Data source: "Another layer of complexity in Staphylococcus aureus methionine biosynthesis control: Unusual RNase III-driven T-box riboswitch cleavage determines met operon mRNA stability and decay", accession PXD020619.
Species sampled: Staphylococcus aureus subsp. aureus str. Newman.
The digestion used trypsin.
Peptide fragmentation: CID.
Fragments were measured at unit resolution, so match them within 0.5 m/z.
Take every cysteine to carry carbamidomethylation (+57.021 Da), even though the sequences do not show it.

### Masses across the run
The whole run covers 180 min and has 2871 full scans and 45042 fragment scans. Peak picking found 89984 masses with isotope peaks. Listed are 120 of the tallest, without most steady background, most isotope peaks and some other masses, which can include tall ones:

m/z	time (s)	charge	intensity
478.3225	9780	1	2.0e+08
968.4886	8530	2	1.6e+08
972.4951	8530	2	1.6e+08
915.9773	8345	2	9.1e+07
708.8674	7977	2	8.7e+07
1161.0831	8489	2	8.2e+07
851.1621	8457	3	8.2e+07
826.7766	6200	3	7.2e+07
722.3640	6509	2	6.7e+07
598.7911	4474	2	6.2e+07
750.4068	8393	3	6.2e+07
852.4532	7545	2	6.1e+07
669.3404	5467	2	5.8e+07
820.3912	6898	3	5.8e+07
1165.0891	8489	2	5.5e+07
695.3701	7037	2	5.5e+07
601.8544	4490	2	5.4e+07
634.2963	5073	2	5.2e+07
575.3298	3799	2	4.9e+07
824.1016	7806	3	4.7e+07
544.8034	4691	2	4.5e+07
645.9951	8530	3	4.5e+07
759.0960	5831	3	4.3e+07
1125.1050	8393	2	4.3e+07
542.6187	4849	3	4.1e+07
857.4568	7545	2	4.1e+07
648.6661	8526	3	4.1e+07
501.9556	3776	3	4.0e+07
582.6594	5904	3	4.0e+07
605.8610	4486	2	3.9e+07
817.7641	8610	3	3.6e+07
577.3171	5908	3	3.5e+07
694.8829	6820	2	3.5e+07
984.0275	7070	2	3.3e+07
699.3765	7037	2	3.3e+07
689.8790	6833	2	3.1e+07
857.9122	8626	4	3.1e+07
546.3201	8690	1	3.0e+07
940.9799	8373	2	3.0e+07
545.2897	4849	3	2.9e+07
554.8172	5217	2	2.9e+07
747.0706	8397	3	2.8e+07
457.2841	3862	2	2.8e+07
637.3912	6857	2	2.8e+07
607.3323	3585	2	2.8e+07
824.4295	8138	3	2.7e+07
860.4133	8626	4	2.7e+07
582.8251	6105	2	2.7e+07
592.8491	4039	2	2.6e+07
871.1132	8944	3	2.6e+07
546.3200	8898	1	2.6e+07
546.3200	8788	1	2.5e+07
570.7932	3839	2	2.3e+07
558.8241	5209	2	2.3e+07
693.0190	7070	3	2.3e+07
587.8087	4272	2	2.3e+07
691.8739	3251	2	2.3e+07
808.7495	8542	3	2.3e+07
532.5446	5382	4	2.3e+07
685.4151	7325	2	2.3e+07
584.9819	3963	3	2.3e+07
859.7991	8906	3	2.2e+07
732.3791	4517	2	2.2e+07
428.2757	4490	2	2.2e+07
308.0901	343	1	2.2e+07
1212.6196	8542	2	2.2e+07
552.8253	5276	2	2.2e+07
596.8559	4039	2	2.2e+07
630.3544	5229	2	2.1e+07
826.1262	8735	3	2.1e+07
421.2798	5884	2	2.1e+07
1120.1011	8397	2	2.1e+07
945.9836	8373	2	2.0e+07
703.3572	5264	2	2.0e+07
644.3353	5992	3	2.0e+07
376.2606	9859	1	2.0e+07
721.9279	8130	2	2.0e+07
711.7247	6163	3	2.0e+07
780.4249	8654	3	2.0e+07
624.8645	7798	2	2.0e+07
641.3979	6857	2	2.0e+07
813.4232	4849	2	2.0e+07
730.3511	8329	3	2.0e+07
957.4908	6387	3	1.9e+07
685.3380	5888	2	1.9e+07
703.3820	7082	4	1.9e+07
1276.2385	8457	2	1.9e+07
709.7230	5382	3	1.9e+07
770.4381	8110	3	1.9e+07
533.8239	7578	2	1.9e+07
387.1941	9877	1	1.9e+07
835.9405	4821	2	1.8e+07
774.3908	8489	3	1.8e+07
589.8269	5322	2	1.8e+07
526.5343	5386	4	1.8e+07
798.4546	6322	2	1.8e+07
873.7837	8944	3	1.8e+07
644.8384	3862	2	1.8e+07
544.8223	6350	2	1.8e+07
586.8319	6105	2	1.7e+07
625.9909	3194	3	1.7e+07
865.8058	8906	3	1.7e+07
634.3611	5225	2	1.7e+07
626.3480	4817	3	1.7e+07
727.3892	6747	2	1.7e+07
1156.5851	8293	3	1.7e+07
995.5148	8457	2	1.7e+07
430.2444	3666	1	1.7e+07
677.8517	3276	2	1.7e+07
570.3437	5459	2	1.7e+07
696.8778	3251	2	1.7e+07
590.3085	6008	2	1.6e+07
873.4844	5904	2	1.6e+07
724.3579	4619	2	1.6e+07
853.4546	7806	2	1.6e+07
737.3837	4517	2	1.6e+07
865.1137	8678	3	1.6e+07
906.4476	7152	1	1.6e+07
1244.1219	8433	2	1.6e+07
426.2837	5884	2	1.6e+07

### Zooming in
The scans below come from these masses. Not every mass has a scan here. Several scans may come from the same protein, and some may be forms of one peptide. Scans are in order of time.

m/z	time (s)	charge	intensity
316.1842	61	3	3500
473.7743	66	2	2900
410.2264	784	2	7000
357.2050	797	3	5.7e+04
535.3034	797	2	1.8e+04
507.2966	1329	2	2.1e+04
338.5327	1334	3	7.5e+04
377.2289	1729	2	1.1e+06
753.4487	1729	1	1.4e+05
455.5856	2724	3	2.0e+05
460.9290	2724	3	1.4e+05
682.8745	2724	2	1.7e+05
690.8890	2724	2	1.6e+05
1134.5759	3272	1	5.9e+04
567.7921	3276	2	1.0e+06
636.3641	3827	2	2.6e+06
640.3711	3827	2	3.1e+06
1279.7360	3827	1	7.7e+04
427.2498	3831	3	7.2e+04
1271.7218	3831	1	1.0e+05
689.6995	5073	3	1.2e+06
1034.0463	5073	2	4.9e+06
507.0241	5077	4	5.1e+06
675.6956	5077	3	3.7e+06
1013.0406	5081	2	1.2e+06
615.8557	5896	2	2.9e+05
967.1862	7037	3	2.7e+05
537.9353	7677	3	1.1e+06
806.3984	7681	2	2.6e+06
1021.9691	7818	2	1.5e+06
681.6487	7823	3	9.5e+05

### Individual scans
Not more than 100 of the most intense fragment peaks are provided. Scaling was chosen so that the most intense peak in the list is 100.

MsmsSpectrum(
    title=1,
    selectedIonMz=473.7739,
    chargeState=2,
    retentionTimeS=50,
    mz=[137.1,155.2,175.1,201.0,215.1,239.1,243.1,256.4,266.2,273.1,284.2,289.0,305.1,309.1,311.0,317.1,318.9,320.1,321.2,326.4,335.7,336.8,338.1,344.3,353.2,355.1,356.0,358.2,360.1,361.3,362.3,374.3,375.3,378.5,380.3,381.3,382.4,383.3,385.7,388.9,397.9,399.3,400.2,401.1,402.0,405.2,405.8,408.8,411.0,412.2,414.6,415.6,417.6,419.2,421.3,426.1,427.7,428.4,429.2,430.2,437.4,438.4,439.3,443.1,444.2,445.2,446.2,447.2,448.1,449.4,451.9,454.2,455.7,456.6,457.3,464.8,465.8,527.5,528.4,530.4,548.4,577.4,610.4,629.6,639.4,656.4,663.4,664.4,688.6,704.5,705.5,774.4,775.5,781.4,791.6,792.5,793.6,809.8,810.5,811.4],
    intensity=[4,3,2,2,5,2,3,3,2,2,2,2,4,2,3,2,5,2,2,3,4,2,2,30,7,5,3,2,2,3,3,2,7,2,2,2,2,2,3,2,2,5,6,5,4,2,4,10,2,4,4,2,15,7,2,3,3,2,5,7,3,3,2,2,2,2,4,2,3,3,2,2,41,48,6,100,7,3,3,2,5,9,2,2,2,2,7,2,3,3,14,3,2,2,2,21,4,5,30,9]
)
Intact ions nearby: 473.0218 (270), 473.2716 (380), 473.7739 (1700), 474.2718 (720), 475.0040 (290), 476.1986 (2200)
Peak identities: 155.2 is y1 +K[Label:13C(6)15N(2)] | 548.4 is y4 +EQK[Label:13C(6)15N(2)] | 663.4 is y5 +D | 810.5 is y6 +F | 399.3 is b3 +K[Label:13C(6)15N(2)]FD | 656.4 is b5 +EQ | 792.5 is b6 +K[Label:13C(6)15N(2)] | 530.4 is y4-H2O | 381.3 is b3-H2O | 464.8 is prec-H2O++ | 664.4 is y5 isotope | 793.6 is b6 isotope | 811.4 is y6 isotope
Top hit: K[Label:13C(6)15N(2)]FDEQK[Label:13C(6)15N(2)]K[Label:13C(6)15N(2)]
Confidence: very high

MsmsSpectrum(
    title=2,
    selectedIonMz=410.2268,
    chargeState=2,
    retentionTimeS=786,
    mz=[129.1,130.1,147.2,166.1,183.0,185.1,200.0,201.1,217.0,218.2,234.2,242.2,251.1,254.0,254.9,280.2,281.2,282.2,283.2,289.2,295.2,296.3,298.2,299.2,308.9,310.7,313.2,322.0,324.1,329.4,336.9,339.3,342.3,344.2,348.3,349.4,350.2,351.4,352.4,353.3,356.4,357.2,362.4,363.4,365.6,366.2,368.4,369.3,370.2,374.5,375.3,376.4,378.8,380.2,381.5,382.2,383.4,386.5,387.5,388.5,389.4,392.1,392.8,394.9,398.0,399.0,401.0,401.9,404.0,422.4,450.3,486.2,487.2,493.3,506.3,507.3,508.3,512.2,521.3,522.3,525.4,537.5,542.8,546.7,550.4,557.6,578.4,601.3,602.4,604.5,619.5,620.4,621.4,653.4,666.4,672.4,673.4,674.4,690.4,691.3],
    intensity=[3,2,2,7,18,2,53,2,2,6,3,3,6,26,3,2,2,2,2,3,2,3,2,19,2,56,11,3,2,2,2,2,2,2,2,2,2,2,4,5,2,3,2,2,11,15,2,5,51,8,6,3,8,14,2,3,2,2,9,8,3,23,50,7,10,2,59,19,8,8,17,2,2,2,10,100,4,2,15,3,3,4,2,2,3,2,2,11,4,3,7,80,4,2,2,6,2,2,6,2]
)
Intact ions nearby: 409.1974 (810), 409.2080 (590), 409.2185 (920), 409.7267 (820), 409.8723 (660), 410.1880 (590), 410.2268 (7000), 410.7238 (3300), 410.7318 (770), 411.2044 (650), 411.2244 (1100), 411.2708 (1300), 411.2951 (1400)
Peak identities: 185.1 is y1 +R[Label:13C(6)15N(4)] | 242.2 is y2 +G | 299.2 is y3 +G | 370.2 is y4 +A | 507.3 is y5 +H | 620.4 is y6 +I | 310.7 is y6++ | 200.0 is b2 +AQ | 313.2 is b3 +I | 450.3 is b4 +H | 521.3 is b5 +A | 353.3 is y4-NH3 | 183.0 is b2-NH3 | 295.2 is b3-H2O | 401.0 is prec-H2O++ | 508.3 is y5 isotope | 522.3 is b5 isotope | 621.4 is y6 isotope
Top hit: AQIHAGGR[Label:13C(6)15N(4)]
Confidence: very high

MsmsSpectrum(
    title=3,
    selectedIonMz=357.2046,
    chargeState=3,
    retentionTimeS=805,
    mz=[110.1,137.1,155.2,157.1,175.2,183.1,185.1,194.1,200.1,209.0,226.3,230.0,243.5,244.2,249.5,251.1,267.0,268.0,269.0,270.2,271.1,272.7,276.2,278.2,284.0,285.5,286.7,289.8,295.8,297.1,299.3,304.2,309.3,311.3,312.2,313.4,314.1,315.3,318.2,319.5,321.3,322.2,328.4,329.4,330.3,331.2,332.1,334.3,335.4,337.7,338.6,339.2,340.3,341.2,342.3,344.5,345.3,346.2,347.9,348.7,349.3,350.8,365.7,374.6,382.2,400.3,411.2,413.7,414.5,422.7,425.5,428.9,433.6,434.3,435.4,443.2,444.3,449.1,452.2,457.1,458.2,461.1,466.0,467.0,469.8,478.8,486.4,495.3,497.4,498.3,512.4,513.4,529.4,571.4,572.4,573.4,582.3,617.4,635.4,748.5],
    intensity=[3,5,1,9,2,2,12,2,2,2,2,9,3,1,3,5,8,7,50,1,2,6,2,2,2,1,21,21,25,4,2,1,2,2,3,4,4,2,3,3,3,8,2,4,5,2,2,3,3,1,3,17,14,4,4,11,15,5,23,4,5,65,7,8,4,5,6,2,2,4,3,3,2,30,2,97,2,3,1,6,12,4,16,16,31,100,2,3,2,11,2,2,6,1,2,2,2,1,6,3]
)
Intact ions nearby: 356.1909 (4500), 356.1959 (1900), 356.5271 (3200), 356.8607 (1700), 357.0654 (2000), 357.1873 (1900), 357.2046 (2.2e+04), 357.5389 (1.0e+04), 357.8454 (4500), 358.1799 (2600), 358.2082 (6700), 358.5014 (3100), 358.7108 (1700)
Peak identities: 411.2 is y4 | 498.3 is y5 +S | 635.4 is y6 +H | 748.5 is y7 +L | 443.2 is y8++ +H | 478.8 is y9++ +A | 185.1 is b2 +IA | 572.4 is b5 +HLH | 286.7 is b5++ | 458.2 is b9++ | 434.3 is y8-H2O++ | 469.8 is y9-H2O++ | 157.1 is a2 | 110.1 is imm(H)
Top hit: IAHLHSANAK[Label:13C(6)15N(2)]
Confidence: very high

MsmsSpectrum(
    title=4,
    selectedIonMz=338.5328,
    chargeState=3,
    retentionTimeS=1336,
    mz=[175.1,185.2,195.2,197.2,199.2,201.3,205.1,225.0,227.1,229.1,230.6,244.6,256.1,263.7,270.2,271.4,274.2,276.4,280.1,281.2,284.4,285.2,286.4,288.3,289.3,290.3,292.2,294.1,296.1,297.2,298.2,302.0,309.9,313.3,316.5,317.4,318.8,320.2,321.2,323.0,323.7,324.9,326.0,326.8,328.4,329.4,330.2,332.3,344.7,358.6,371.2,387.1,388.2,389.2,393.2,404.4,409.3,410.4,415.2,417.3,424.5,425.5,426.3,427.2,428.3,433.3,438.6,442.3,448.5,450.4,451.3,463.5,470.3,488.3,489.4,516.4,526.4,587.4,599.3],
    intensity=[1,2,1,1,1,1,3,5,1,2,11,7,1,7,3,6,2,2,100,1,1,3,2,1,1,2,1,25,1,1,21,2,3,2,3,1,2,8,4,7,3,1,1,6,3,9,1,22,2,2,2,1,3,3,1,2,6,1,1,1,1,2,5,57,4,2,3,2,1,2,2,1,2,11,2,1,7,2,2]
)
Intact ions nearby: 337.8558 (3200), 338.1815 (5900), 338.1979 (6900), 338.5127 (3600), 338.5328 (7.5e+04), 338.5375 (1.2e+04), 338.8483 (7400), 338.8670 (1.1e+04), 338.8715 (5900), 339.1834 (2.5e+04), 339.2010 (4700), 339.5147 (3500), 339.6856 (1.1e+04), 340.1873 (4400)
Peak identities: 185.2 is y1 +R[Label:13C(6)15N(4)] | 298.2 is y2 +L | 427.2 is y3 +E | 526.4 is y4 +V | 263.7 is y4++ | 389.2 is b3 +HK[Label:13C(6)15N(2)]D | 488.3 is b4 +V | 294.1 is b5++ +V | 280.1 is y2-H2O | 409.3 is y3-H2O | 470.3 is b4-H2O | 410.4 is y3-H2O isotope | 428.3 is y3 isotope | 489.4 is b4 isotope
Top hit: HK[Label:13C(6)15N(2)]DVVELR[Label:13C(6)15N(4)]
Confidence: very high

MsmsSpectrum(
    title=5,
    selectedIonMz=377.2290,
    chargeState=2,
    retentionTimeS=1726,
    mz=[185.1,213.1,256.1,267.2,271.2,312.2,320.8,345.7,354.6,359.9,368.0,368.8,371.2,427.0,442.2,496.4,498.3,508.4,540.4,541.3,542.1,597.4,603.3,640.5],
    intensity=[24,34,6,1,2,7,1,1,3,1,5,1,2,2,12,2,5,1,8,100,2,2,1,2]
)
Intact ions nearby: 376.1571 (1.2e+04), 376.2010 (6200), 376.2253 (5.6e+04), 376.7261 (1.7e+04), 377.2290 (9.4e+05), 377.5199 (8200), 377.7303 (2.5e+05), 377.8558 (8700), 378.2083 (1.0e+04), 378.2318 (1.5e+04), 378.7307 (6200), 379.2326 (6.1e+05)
Peak identities: 256.1 is y2 +AR[Label:13C(6)15N(4)] | 371.2 is y3 +D | 442.2 is y4 +A | 541.3 is y5 +V | 271.2 is y5++ | 213.1 is b2 +IV | 312.2 is b3 +V | 498.3 is b5 +AD | 185.1 is y1 or a2
Top hit: IVVADAR[Label:13C(6)15N(4)]
Confidence: very high

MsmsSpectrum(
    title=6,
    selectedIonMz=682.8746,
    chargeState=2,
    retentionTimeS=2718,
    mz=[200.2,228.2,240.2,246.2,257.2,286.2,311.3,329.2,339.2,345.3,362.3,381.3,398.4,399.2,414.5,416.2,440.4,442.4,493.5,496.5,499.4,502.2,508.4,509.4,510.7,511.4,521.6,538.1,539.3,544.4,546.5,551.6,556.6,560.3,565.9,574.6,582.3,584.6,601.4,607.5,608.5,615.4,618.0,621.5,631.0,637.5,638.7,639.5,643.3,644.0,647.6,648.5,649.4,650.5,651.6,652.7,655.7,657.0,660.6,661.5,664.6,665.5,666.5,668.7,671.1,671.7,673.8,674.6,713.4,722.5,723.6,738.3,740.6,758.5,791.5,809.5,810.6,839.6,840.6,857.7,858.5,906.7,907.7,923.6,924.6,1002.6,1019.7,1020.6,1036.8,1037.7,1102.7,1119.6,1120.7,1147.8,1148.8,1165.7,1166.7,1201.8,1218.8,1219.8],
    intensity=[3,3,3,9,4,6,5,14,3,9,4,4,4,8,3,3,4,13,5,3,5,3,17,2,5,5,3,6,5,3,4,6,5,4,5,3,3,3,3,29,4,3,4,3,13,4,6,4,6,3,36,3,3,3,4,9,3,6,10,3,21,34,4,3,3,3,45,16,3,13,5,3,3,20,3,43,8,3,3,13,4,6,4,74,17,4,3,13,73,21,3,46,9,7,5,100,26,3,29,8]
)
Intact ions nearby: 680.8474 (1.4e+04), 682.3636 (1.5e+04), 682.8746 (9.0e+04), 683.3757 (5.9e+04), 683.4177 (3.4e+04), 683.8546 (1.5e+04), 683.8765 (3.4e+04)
Peak identities: 246.2 is y2 +VK | 345.3 is y3 +V | 508.4 is y4 +Y | 607.5 is y5 +V | 722.5 is y6 +D | 809.5 is y7 +S | 923.6 is y8 +N | 1036.8 is y9 +L | 1165.7 is y10 +E | 647.6 is y11++ +K | 200.2 is b2 +AK | 329.2 is b3 +E | 442.4 is b4 +L | 758.5 is b7 +NSD | 1020.6 is b9 +VY | 1119.6 is b10 +V | 1218.8 is b11 +V | 791.5 is y7-H2O | 1019.7 is y9-NH3 | 311.3 is b3-H2O | 539.3 is b5-NH3 | 740.6 is b7-H2O | 840.6 is b8-NH3 | 1002.6 is b9-H2O | 1102.7 is b10-NH3 | 1201.8 is b11-NH3 | 414.5 is a4 | 673.8 is prec-H2O++ | 509.4 is y4 isotope | 608.5 is y5 isotope | 723.6 is y6 isotope | 810.6 is y7 isotope | 924.6 is y8 isotope | 1037.7 is y9 isotope | 1120.7 is b10 isotope | 1166.7 is y10 isotope | 1219.8 is b11 isotope
Top hit: AKELNSDVYVVK
Confidence: very high

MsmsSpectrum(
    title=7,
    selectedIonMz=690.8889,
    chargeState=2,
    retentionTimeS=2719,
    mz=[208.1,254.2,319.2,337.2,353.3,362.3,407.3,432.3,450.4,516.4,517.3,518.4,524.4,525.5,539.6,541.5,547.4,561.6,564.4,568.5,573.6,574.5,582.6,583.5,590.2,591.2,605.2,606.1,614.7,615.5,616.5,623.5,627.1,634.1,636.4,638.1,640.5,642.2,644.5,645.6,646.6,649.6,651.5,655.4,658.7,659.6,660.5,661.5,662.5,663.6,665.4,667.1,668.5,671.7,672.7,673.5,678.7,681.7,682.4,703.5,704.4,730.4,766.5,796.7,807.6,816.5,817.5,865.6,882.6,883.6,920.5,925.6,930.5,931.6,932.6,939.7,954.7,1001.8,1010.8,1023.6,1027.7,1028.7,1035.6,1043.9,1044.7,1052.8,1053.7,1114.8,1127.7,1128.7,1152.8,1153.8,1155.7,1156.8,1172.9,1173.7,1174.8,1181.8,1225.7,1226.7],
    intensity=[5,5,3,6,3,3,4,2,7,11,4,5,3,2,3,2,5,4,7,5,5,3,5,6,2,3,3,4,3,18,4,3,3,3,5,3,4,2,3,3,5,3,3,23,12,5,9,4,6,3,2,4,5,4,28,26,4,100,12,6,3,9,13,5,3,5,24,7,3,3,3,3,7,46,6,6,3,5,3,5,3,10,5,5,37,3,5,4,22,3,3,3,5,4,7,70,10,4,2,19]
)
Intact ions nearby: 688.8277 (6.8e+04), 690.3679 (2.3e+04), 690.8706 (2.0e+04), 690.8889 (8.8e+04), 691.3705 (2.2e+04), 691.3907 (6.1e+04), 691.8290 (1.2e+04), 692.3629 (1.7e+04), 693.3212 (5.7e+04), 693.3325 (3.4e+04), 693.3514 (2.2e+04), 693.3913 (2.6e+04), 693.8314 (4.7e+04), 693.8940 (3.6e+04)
Peak identities: 254.2 is y2 +VK[Label:13C(6)15N(2)] | 353.3 is y3 +V | 516.4 is y4 +Y | 615.5 is y5 +V | 730.4 is y6 +D | 817.5 is y7 +S | 931.6 is y8 +N | 1044.7 is y9 +L | 1173.7 is y10 +E | 655.4 is y11++ +K[Label:13C(6)15N(2)] | 337.2 is b3 +AK[Label:13C(6)15N(2)]E | 450.4 is b4 +L | 564.4 is b5 +N | 651.5 is b6 +S | 766.5 is b7 +D | 865.6 is b8 +V | 1028.7 is b9 +Y | 1127.7 is b10 +V | 1226.7 is b11 +V | 1155.7 is y10-H2O | 319.2 is b3-H2O | 432.3 is b4-H2O | 547.4 is b5-NH3 | 623.5 is a6 | 681.7 is prec-H2O++ | 517.3 is y4 isotope | 616.5 is y5 isotope | 932.6 is y8 isotope | 1128.7 is b10 isotope | 1174.8 is y10 isotope
Top hit: AK[Label:13C(6)15N(2)]ELNSDVYVVK[Label:13C(6)15N(2)]
Confidence: very high

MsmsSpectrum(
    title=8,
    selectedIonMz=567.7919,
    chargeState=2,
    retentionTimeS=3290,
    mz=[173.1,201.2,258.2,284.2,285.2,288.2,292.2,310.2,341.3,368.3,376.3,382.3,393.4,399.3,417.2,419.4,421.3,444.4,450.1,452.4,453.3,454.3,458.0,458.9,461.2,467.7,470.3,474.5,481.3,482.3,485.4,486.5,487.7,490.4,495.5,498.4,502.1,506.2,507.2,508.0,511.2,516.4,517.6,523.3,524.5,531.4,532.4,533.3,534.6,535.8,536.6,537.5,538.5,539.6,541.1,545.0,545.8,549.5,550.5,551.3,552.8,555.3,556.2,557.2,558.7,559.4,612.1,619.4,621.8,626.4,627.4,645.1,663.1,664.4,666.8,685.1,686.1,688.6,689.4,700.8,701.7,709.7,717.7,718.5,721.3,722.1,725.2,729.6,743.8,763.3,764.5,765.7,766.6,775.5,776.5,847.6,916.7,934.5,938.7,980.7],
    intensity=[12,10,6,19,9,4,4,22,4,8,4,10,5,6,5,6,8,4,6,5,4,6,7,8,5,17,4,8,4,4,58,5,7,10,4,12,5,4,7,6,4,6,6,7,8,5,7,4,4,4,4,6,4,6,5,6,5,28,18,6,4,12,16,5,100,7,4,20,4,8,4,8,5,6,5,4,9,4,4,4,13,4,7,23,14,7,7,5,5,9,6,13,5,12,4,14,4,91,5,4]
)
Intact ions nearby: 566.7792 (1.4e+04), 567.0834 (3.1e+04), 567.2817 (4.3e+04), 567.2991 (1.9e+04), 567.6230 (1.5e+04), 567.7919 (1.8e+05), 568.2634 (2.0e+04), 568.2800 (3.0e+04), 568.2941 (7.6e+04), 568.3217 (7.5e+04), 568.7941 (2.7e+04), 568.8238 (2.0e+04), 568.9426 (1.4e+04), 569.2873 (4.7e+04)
Peak identities: 490.4 is y4 | 619.4 is y5 +E | 310.2 is y5++ | 718.5 is y6 +V | 847.6 is y7 +E | 934.5 is y8 +S | 524.5 is y9++ +L | 201.2 is b2 +SL | 288.2 is b3 +S | 417.2 is b4 +E | 516.4 is b5 +V | 399.3 is b4-H2O | 498.4 is b5-H2O | 558.7 is prec-H2O++
Top hit: SLSEVETYAK[Label:13C(6)15N(2)]
Confidence: very high

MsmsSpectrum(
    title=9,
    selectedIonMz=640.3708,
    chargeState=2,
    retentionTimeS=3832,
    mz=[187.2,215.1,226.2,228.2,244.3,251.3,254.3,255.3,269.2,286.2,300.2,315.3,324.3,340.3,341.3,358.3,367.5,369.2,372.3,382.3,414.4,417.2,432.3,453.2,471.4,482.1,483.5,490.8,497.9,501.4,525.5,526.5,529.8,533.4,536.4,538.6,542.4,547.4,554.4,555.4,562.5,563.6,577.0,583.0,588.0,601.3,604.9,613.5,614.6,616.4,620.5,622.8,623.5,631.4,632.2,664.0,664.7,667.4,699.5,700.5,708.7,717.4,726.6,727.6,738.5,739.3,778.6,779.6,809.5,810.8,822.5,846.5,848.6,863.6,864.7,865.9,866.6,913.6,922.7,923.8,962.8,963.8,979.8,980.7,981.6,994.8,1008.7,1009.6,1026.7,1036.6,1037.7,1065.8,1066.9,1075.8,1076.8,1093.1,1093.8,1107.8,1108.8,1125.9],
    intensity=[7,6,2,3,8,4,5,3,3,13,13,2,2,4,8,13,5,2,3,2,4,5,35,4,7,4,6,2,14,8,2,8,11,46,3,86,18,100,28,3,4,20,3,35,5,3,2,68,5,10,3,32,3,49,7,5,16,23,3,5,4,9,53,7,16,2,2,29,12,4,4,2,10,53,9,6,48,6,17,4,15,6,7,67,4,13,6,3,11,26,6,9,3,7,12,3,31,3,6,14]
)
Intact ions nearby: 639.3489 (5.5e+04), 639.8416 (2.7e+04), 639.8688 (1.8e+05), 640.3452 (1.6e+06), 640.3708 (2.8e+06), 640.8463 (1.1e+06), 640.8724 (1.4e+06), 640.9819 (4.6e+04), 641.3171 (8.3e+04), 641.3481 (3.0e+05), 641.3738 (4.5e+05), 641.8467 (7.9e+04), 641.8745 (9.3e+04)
Peak identities: 254.3 is y2 +VK[Label:13C(6)15N(2)] | 367.5 is y3 +I | 563.6 is y5 +PV | 664.7 is y6 +T | 779.6 is y7 +D | 866.6 is y8 +S | 980.7 is y9 +N | 1093.8 is y10 +I | 547.4 is y10++ | 187.2 is b2 +SV | 300.2 is b3 +I | 414.4 is b4 +N | 501.4 is b5 +S | 616.4 is b6 +D | 717.4 is b7 +T | 913.6 is b9 +PV | 1026.7 is b10 +I | 1125.9 is b11 +V | 848.6 is y8-H2O | 962.8 is y9-H2O | 1075.8 is y10-H2O | 1076.8 is y10-NH3 | 699.5 is b7-H2O | 700.5 is b7-NH3 | 1008.7 is b10-H2O | 1107.8 is b11-H2O | 1108.8 is b11-NH3 | 631.4 is prec-H2O++ | 963.8 is y9-H2O isotope | 981.6 is y9 isotope
Top hit: SVINSDTPVIVK[Label:13C(6)15N(2)]
Confidence: very high

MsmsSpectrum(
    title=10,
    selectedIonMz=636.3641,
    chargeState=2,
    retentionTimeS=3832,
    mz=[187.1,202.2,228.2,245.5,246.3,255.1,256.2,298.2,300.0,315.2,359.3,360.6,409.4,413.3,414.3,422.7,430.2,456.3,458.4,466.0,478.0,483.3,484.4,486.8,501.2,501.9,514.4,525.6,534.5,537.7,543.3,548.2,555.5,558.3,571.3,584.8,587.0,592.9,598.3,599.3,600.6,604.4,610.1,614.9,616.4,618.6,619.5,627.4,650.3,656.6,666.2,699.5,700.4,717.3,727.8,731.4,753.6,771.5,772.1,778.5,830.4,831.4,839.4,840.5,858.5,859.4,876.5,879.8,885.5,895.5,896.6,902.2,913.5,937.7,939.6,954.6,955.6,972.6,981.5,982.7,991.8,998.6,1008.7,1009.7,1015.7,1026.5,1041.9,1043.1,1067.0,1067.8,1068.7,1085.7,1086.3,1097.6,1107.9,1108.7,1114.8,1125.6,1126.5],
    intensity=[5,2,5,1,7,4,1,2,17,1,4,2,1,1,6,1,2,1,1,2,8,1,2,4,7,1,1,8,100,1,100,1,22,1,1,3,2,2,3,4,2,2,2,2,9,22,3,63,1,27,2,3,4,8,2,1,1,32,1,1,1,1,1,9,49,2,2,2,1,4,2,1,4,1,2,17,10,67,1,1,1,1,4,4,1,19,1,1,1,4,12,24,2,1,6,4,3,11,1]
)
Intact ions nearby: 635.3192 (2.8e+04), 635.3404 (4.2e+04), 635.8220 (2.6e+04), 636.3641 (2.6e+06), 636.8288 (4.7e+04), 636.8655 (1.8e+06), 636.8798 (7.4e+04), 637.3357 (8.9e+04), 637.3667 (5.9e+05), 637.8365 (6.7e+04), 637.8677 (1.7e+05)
Compared with scan 9, the neutral mass is about 8.01 Da lighter. Recurring here: scan 9's b3, b4, b5, b6, b7, b9, b10 and b11. Moved by the same mass: that scan's y2 to 246.3, y3 to 359.3, y5 to 555.5, y6 to 656.6, y7 to 771.5.
Peak identities: 246.3 is y2 +VK | 359.3 is y3 +I | 555.5 is y5 +PV | 656.6 is y6 +T | 771.5 is y7 +D | 858.5 is y8 +S | 972.6 is y9 +N | 486.8 is y9++ | 1085.7 is y10 +I | 543.3 is y10++ | 592.9 is y11++ +V | 187.1 is b2 +SV | 300.0 is b3 +I | 414.3 is b4 +N | 501.2 is b5 +S | 616.4 is b6 +D | 717.3 is b7 +T | 913.5 is b9 +PV | 1026.5 is b10 +I | 1125.6 is b11 +V | 228.2 is y2-H2O | 840.5 is y8-H2O | 954.6 is y9-H2O | 1067.8 is y10-H2O | 1068.7 is y10-NH3 | 534.5 is y10-H2O++ | 598.3 is b6-H2O | 599.3 is b6-NH3 | 699.5 is b7-H2O | 700.4 is b7-NH3 | 895.5 is b9-H2O | 1008.7 is b10-H2O | 627.4 is prec-H2O++ | 859.4 is y8 isotope | 896.6 is b9-H2O isotope | 955.6 is y9-H2O isotope | 1126.5 is b11 isotope
Top hit: SVINSDTPVIVK
Confidence: very high

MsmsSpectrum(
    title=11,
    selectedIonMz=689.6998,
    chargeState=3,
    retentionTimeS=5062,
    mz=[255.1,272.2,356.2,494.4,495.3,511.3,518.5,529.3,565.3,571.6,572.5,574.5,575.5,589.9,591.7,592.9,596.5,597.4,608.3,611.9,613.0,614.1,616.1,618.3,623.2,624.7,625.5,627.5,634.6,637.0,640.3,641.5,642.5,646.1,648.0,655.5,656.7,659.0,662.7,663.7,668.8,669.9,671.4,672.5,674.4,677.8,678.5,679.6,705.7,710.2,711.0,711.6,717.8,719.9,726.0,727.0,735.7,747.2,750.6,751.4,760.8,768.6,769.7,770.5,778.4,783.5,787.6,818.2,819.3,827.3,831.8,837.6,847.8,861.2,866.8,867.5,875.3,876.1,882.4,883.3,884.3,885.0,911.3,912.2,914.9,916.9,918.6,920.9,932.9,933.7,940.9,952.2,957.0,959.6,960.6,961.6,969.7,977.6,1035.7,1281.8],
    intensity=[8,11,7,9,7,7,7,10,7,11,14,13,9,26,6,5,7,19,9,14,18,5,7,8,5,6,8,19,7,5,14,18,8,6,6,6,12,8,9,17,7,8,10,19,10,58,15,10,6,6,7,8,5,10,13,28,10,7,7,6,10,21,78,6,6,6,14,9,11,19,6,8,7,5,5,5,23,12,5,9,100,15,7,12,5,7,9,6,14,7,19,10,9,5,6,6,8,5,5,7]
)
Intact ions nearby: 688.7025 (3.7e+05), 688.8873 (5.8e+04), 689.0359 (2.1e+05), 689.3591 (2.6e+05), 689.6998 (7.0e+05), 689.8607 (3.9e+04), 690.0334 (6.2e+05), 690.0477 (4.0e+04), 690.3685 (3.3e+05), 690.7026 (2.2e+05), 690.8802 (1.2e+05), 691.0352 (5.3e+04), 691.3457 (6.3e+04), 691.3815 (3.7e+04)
Peak identities: 494.4 is y4 | 750.6 is y7 +ANA | 837.6 is y8 +S | 1035.7 is y10 +PT | 518.5 is y10++ | 735.7 is y14++ | 920.9 is y17++ +EQI | 977.6 is y18++ +I | 356.2 is b3 +IIE | 597.4 is b5 +QI | 918.6 is b8 +GTY | 787.6 is b15++ | 957.0 is b18++ +PEI
Top hit: IIEQIGTYNPTSANAPEIK[Label:13C(6)15N(2)]
Confidence: high

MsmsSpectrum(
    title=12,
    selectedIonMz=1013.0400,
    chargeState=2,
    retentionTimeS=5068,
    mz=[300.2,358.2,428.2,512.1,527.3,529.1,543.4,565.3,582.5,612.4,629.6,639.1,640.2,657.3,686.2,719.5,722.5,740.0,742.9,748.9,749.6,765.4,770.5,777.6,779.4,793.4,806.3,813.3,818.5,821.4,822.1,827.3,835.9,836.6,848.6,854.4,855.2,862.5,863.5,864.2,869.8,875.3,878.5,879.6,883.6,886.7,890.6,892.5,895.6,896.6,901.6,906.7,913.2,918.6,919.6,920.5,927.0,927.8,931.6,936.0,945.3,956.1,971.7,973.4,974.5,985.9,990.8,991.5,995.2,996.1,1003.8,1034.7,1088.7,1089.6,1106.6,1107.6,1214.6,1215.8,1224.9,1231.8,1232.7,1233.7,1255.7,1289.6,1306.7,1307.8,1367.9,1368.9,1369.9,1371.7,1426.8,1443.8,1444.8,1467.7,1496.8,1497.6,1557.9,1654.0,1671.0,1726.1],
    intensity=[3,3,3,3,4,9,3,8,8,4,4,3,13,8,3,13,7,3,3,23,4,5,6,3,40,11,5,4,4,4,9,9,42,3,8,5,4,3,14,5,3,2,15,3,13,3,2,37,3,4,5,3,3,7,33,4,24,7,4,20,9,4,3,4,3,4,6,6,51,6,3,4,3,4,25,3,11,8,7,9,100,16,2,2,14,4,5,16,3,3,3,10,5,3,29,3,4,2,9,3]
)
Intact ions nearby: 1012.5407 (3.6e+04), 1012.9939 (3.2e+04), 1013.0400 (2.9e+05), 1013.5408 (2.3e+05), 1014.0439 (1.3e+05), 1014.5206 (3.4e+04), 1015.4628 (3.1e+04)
Peak identities: 582.5 is y5 | 719.5 is y6 +H | 818.5 is y7 +V | 919.6 is y8 +T | 1034.7 is y9 +D | 1232.7 is y11 +PT | 1368.9 is y12 +K[Label:13C(6)15N(2)] | 1496.8 is y14 +GA | 748.9 is y14++ | 1726.1 is y16 +ND | 863.5 is y16++ | 300.2 is b2 +WL | 657.3 is b6 | 793.4 is b7 +K[Label:13C(6)15N(2)] | 890.6 is b8 +P | 991.5 is b9 +T | 1106.6 is b10 +D | 1306.7 is b12 +TV | 1443.8 is b13 +H | 1557.9 is b14 +N | 779.4 is b14++ | 1671.0 is b15 +I | 835.9 is b15++ | 892.5 is b16++ +L | 936.0 is b17++ +S | 901.6 is y8-H2O | 1214.6 is y11-H2O | 640.2 is b6-NH3 | 1089.6 is b10-NH3 | 1289.6 is b12-NH3 | 883.6 is b16-H2O++ | 765.4 is a7 | 862.5 is a8 | 920.5 is y8 isotope | 1107.6 is b10 isotope | 1215.8 is y11-H2O isotope | 1233.7 is y11 isotope | 1307.8 is b12 isotope | 1369.9 is y12 isotope | 1444.8 is b13 isotope
Top hit: WLNDGAK[Label:13C(6)15N(2)]PTDTVHNILSK[Label:13C(6)15N(2)]
Confidence: very high

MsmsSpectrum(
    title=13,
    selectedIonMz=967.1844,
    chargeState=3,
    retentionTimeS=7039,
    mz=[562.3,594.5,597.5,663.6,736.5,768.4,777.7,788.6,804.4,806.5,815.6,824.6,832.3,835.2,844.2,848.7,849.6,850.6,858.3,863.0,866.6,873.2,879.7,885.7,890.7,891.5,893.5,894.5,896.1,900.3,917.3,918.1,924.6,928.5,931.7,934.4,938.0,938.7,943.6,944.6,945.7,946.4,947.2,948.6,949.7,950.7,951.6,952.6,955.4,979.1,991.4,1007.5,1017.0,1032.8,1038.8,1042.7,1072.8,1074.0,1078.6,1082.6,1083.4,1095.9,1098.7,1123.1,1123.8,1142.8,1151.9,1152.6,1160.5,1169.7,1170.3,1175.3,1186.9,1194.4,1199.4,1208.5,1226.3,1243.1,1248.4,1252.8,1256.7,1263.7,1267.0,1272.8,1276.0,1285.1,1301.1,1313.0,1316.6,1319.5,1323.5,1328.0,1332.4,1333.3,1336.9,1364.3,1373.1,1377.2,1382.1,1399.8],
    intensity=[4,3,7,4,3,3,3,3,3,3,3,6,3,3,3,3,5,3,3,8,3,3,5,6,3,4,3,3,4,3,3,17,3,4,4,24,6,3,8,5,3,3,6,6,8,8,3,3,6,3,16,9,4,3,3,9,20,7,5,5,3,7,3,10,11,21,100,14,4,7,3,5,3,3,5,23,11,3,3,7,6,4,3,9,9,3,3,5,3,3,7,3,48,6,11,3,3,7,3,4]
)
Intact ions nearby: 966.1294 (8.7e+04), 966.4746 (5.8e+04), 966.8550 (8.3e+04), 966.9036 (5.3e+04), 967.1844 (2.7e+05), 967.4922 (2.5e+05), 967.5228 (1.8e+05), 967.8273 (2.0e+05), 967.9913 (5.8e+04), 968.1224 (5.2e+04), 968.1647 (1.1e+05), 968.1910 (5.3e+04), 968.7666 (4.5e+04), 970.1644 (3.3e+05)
Compared with scan 11, this peptide measures about 832.45 Da heavier. Recurring here: that scan's b5. Shifted by that mass, divided by the ion's charge: that scan's y10++ to 934.4 (y18++ here), y14++ to 1151.9 (y22++ here), y17++ to 1336.9 (y25++ here).
Peak identities: 934.4 is y18++ | 991.4 is y19++ +N | 1123.8 is y21++ +TY | 1151.9 is y22++ +G | 1208.5 is y23++ +I | 1272.8 is y24++ +Q | 1336.9 is y25++ +E | 597.5 is b5 | 1276.0 is b24-H2O++
Top hit: IIEQIGTYNPTSAN[Deamidated]APEIKVDEALALK
Confidence: moderate
Close rivals: IIEQIGTYN[Deamidated]PTSANAPEIKVDEALALK (very low)

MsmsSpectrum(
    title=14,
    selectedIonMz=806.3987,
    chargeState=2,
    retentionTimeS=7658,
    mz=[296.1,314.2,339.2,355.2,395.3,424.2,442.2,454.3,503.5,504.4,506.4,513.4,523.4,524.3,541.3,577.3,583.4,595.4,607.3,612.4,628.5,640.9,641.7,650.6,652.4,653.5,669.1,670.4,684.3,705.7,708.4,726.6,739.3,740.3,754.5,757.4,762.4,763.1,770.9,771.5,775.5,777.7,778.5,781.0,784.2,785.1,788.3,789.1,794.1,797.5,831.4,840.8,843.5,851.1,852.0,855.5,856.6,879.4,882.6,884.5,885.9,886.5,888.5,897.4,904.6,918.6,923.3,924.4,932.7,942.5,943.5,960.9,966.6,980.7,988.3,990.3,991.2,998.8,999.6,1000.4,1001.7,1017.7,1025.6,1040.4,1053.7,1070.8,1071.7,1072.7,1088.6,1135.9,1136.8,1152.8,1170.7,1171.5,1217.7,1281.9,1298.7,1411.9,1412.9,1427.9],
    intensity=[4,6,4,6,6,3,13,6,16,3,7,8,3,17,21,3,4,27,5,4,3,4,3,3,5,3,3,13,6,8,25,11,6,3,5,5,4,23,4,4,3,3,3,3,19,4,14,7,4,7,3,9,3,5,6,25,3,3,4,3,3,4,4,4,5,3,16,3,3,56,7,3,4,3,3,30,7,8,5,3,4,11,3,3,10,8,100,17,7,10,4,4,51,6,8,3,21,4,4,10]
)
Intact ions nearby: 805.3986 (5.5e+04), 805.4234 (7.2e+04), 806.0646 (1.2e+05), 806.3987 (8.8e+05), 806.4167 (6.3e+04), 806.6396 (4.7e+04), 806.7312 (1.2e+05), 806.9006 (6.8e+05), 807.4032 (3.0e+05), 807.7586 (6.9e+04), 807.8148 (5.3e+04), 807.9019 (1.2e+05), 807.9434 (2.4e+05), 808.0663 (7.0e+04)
Peak identities: 395.3 is y3 +TFK | 595.4 is y5 +AE | 708.4 is y6 +L | 855.5 is y7 +F | 942.5 is y8 +S | 1071.7 is y9 +E | 1170.7 is y10 +V | 1298.7 is y11 +Q | 1427.9 is y12 +E | 763.1 is y13++ +P | 314.2 is b3 +SPE | 442.2 is b4 +Q | 541.3 is b5 +V | 670.4 is b6 +E | 757.4 is b7 +S | 904.6 is b8 +F | 1017.7 is b9 +L | 1088.6 is b10 +A | 1217.7 is b11 +E | 506.4 is y4-H2O | 1053.7 is y9-H2O | 296.1 is b3-H2O | 424.2 is b4-H2O | 652.4 is b6-H2O | 739.3 is b7-H2O | 886.5 is b8-H2O | 513.4 is a5 | 524.3 is y4 or b5-NH3 | 740.3 is b7-H2O isotope | 856.6 is y7 isotope | 943.5 is y8 isotope | 1072.7 is y9 isotope | 1171.5 is y10 isotope
Top hit: SPEQVESFLAETFK
Confidence: very high

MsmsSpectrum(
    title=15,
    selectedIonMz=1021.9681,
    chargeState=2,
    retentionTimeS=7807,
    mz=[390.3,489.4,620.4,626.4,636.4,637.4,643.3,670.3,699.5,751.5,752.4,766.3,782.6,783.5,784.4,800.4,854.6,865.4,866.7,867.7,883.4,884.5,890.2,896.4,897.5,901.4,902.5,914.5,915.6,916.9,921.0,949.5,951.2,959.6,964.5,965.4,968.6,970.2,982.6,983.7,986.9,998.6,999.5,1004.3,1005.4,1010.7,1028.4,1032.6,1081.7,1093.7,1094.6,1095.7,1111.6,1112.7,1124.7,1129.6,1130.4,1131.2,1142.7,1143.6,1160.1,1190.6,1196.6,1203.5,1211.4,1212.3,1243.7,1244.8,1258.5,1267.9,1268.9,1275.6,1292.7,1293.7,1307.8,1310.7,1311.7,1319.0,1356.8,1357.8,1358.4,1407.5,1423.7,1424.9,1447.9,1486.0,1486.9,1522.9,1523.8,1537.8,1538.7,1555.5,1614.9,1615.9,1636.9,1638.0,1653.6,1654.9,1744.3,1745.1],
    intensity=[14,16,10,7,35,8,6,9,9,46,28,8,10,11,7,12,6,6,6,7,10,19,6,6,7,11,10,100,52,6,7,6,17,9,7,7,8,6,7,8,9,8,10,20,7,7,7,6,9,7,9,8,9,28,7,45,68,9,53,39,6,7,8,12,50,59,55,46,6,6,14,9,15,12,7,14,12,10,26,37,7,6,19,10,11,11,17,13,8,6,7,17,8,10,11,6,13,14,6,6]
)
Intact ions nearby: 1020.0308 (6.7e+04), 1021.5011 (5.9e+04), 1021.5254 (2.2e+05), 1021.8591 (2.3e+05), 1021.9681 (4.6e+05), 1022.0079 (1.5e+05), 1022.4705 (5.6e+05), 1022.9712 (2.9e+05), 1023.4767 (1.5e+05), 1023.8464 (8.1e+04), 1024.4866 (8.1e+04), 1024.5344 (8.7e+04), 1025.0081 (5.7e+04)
Peak identities: 390.3 is y3 +QSR | 489.4 is y4 +V | 636.4 is y5 +F | 751.5 is y6 +D | 914.5 is y7 +Y | 1142.7 is y9 +DI | 1243.7 is y10 +T | 1356.8 is y11 +L | 1614.9 is y13 +EE | 800.4 is b7 | 901.4 is b8 +T | 1129.6 is b10 +DI | 1292.7 is b11 +Y | 897.5 is y7-NH3 | 1124.7 is y9-H2O | 670.3 is b6-NH3 | 783.5 is b7-NH3 | 883.4 is b8-H2O | 884.5 is b8-NH3 | 998.6 is b9-H2O | 999.5 is b9-NH3 | 1111.6 is b10-H2O | 1112.7 is b10-NH3 | 1275.6 is b11-NH3 | 1537.8 is b13-NH3 | 1636.9 is b14-NH3 | 637.4 is y5 isotope | 752.4 is y6 isotope | 784.4 is b7-NH3 isotope | 915.6 is y7 isotope | 1143.6 is y9 isotope | 1244.8 is y10 isotope | 1293.7 is b11 isotope | 1538.7 is b13-NH3 isotope | 1615.9 is y13 isotope | 1638.0 is b14-NH3 isotope
Top hit: NANEEELTDIYDFVQSR
Confidence: very high

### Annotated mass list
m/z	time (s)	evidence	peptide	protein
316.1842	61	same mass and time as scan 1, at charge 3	K[Label:13C(6)15N(2)]FDEQK[Label:13C(6)15N(2)]K[Label:13C(6)15N(2)]	rpsP
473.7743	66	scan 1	K[Label:13C(6)15N(2)]FDEQK[Label:13C(6)15N(2)]K[Label:13C(6)15N(2)]	rpsP
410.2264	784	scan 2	AQIHAGGR[Label:13C(6)15N(4)]	sucC
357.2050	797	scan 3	IAHLHSANAK[Label:13C(6)15N(2)]	Uncharacterized protein (A0A0H3K7P7)
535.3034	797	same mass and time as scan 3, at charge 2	IAHLHSANAK[Label:13C(6)15N(2)]	Uncharacterized protein (A0A0H3K7P7)
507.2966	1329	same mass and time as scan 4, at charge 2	HK[Label:13C(6)15N(2)]DVVELR[Label:13C(6)15N(4)]	sucC
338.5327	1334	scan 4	HK[Label:13C(6)15N(2)]DVVELR[Label:13C(6)15N(4)]	sucC
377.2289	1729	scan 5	IVVADAR[Label:13C(6)15N(4)]	rpsP
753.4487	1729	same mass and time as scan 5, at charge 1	IVVADAR[Label:13C(6)15N(4)]	rpsP
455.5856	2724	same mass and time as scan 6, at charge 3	AKELNSDVYVVK	sucC
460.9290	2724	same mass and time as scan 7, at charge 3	AK[Label:13C(6)15N(2)]ELNSDVYVVK[Label:13C(6)15N(2)]	sucC
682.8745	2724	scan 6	AKELNSDVYVVK	sucC
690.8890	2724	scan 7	AK[Label:13C(6)15N(2)]ELNSDVYVVK[Label:13C(6)15N(2)]	sucC
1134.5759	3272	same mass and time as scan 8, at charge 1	SLSEVETYAK[Label:13C(6)15N(2)]	sucC
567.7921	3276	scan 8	SLSEVETYAK[Label:13C(6)15N(2)]	sucC
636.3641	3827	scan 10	SVINSDTPVIVK	Uncharacterized protein (A0A0H3K7P7)
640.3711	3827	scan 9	SVINSDTPVIVK[Label:13C(6)15N(2)]	Uncharacterized protein (A0A0H3K7P7)
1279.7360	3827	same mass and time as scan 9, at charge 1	SVINSDTPVIVK[Label:13C(6)15N(2)]	Uncharacterized protein (A0A0H3K7P7)
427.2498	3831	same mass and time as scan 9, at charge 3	SVINSDTPVIVK[Label:13C(6)15N(2)]	Uncharacterized protein (A0A0H3K7P7)
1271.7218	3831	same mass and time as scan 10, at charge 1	SVINSDTPVIVK	Uncharacterized protein (A0A0H3K7P7)
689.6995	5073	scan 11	IIEQIGTYNPTSANAPEIK[Label:13C(6)15N(2)]	rpsP
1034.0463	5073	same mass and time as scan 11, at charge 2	IIEQIGTYNPTSANAPEIK[Label:13C(6)15N(2)]	rpsP
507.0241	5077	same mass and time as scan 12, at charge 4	WLNDGAK[Label:13C(6)15N(2)]PTDTVHNILSK[Label:13C(6)15N(2)]	rpsP
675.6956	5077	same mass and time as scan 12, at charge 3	WLNDGAK[Label:13C(6)15N(2)]PTDTVHNILSK[Label:13C(6)15N(2)]	rpsP
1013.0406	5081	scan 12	WLNDGAK[Label:13C(6)15N(2)]PTDTVHNILSK[Label:13C(6)15N(2)]	rpsP
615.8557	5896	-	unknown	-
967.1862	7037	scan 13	IIEQIGTYNPTSAN[Deamidated]APEIKVDEALALK (site uncertain)	rpsP
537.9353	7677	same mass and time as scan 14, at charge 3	SPEQVESFLAETFK	Uncharacterized protein (A0A0H3K7P7)
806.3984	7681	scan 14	SPEQVESFLAETFK	Uncharacterized protein (A0A0H3K7P7)
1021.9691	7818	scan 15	NANEEELTDIYDFVQSR	SAV1880
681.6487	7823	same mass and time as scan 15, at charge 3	NANEEELTDIYDFVQSR	SAV1880

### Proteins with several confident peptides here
- Scans 1, 5, 11, 12 and 13: 5 peptides of Small ribosomal subunit protein bS16 (rpsP, A6QGD8). These scans cover residues 20-26, 33-77 and 83-89 of its 91 residues.
- Scans 2, 4, 6, 7 and 8: 4 peptides of Succinate--CoA ligase [ADP-forming] subunit beta (sucC, A6QGE5). These scans cover residues 35-54, 65-74 and 226-233 of its 388 residues.
- Scans 3, 9, 10 and 14: 3 peptides of Uncharacterized protein (NWMN_0774, A0A0H3K7P7). These scans cover residues 12-23 and 83-106 of its 106 residues.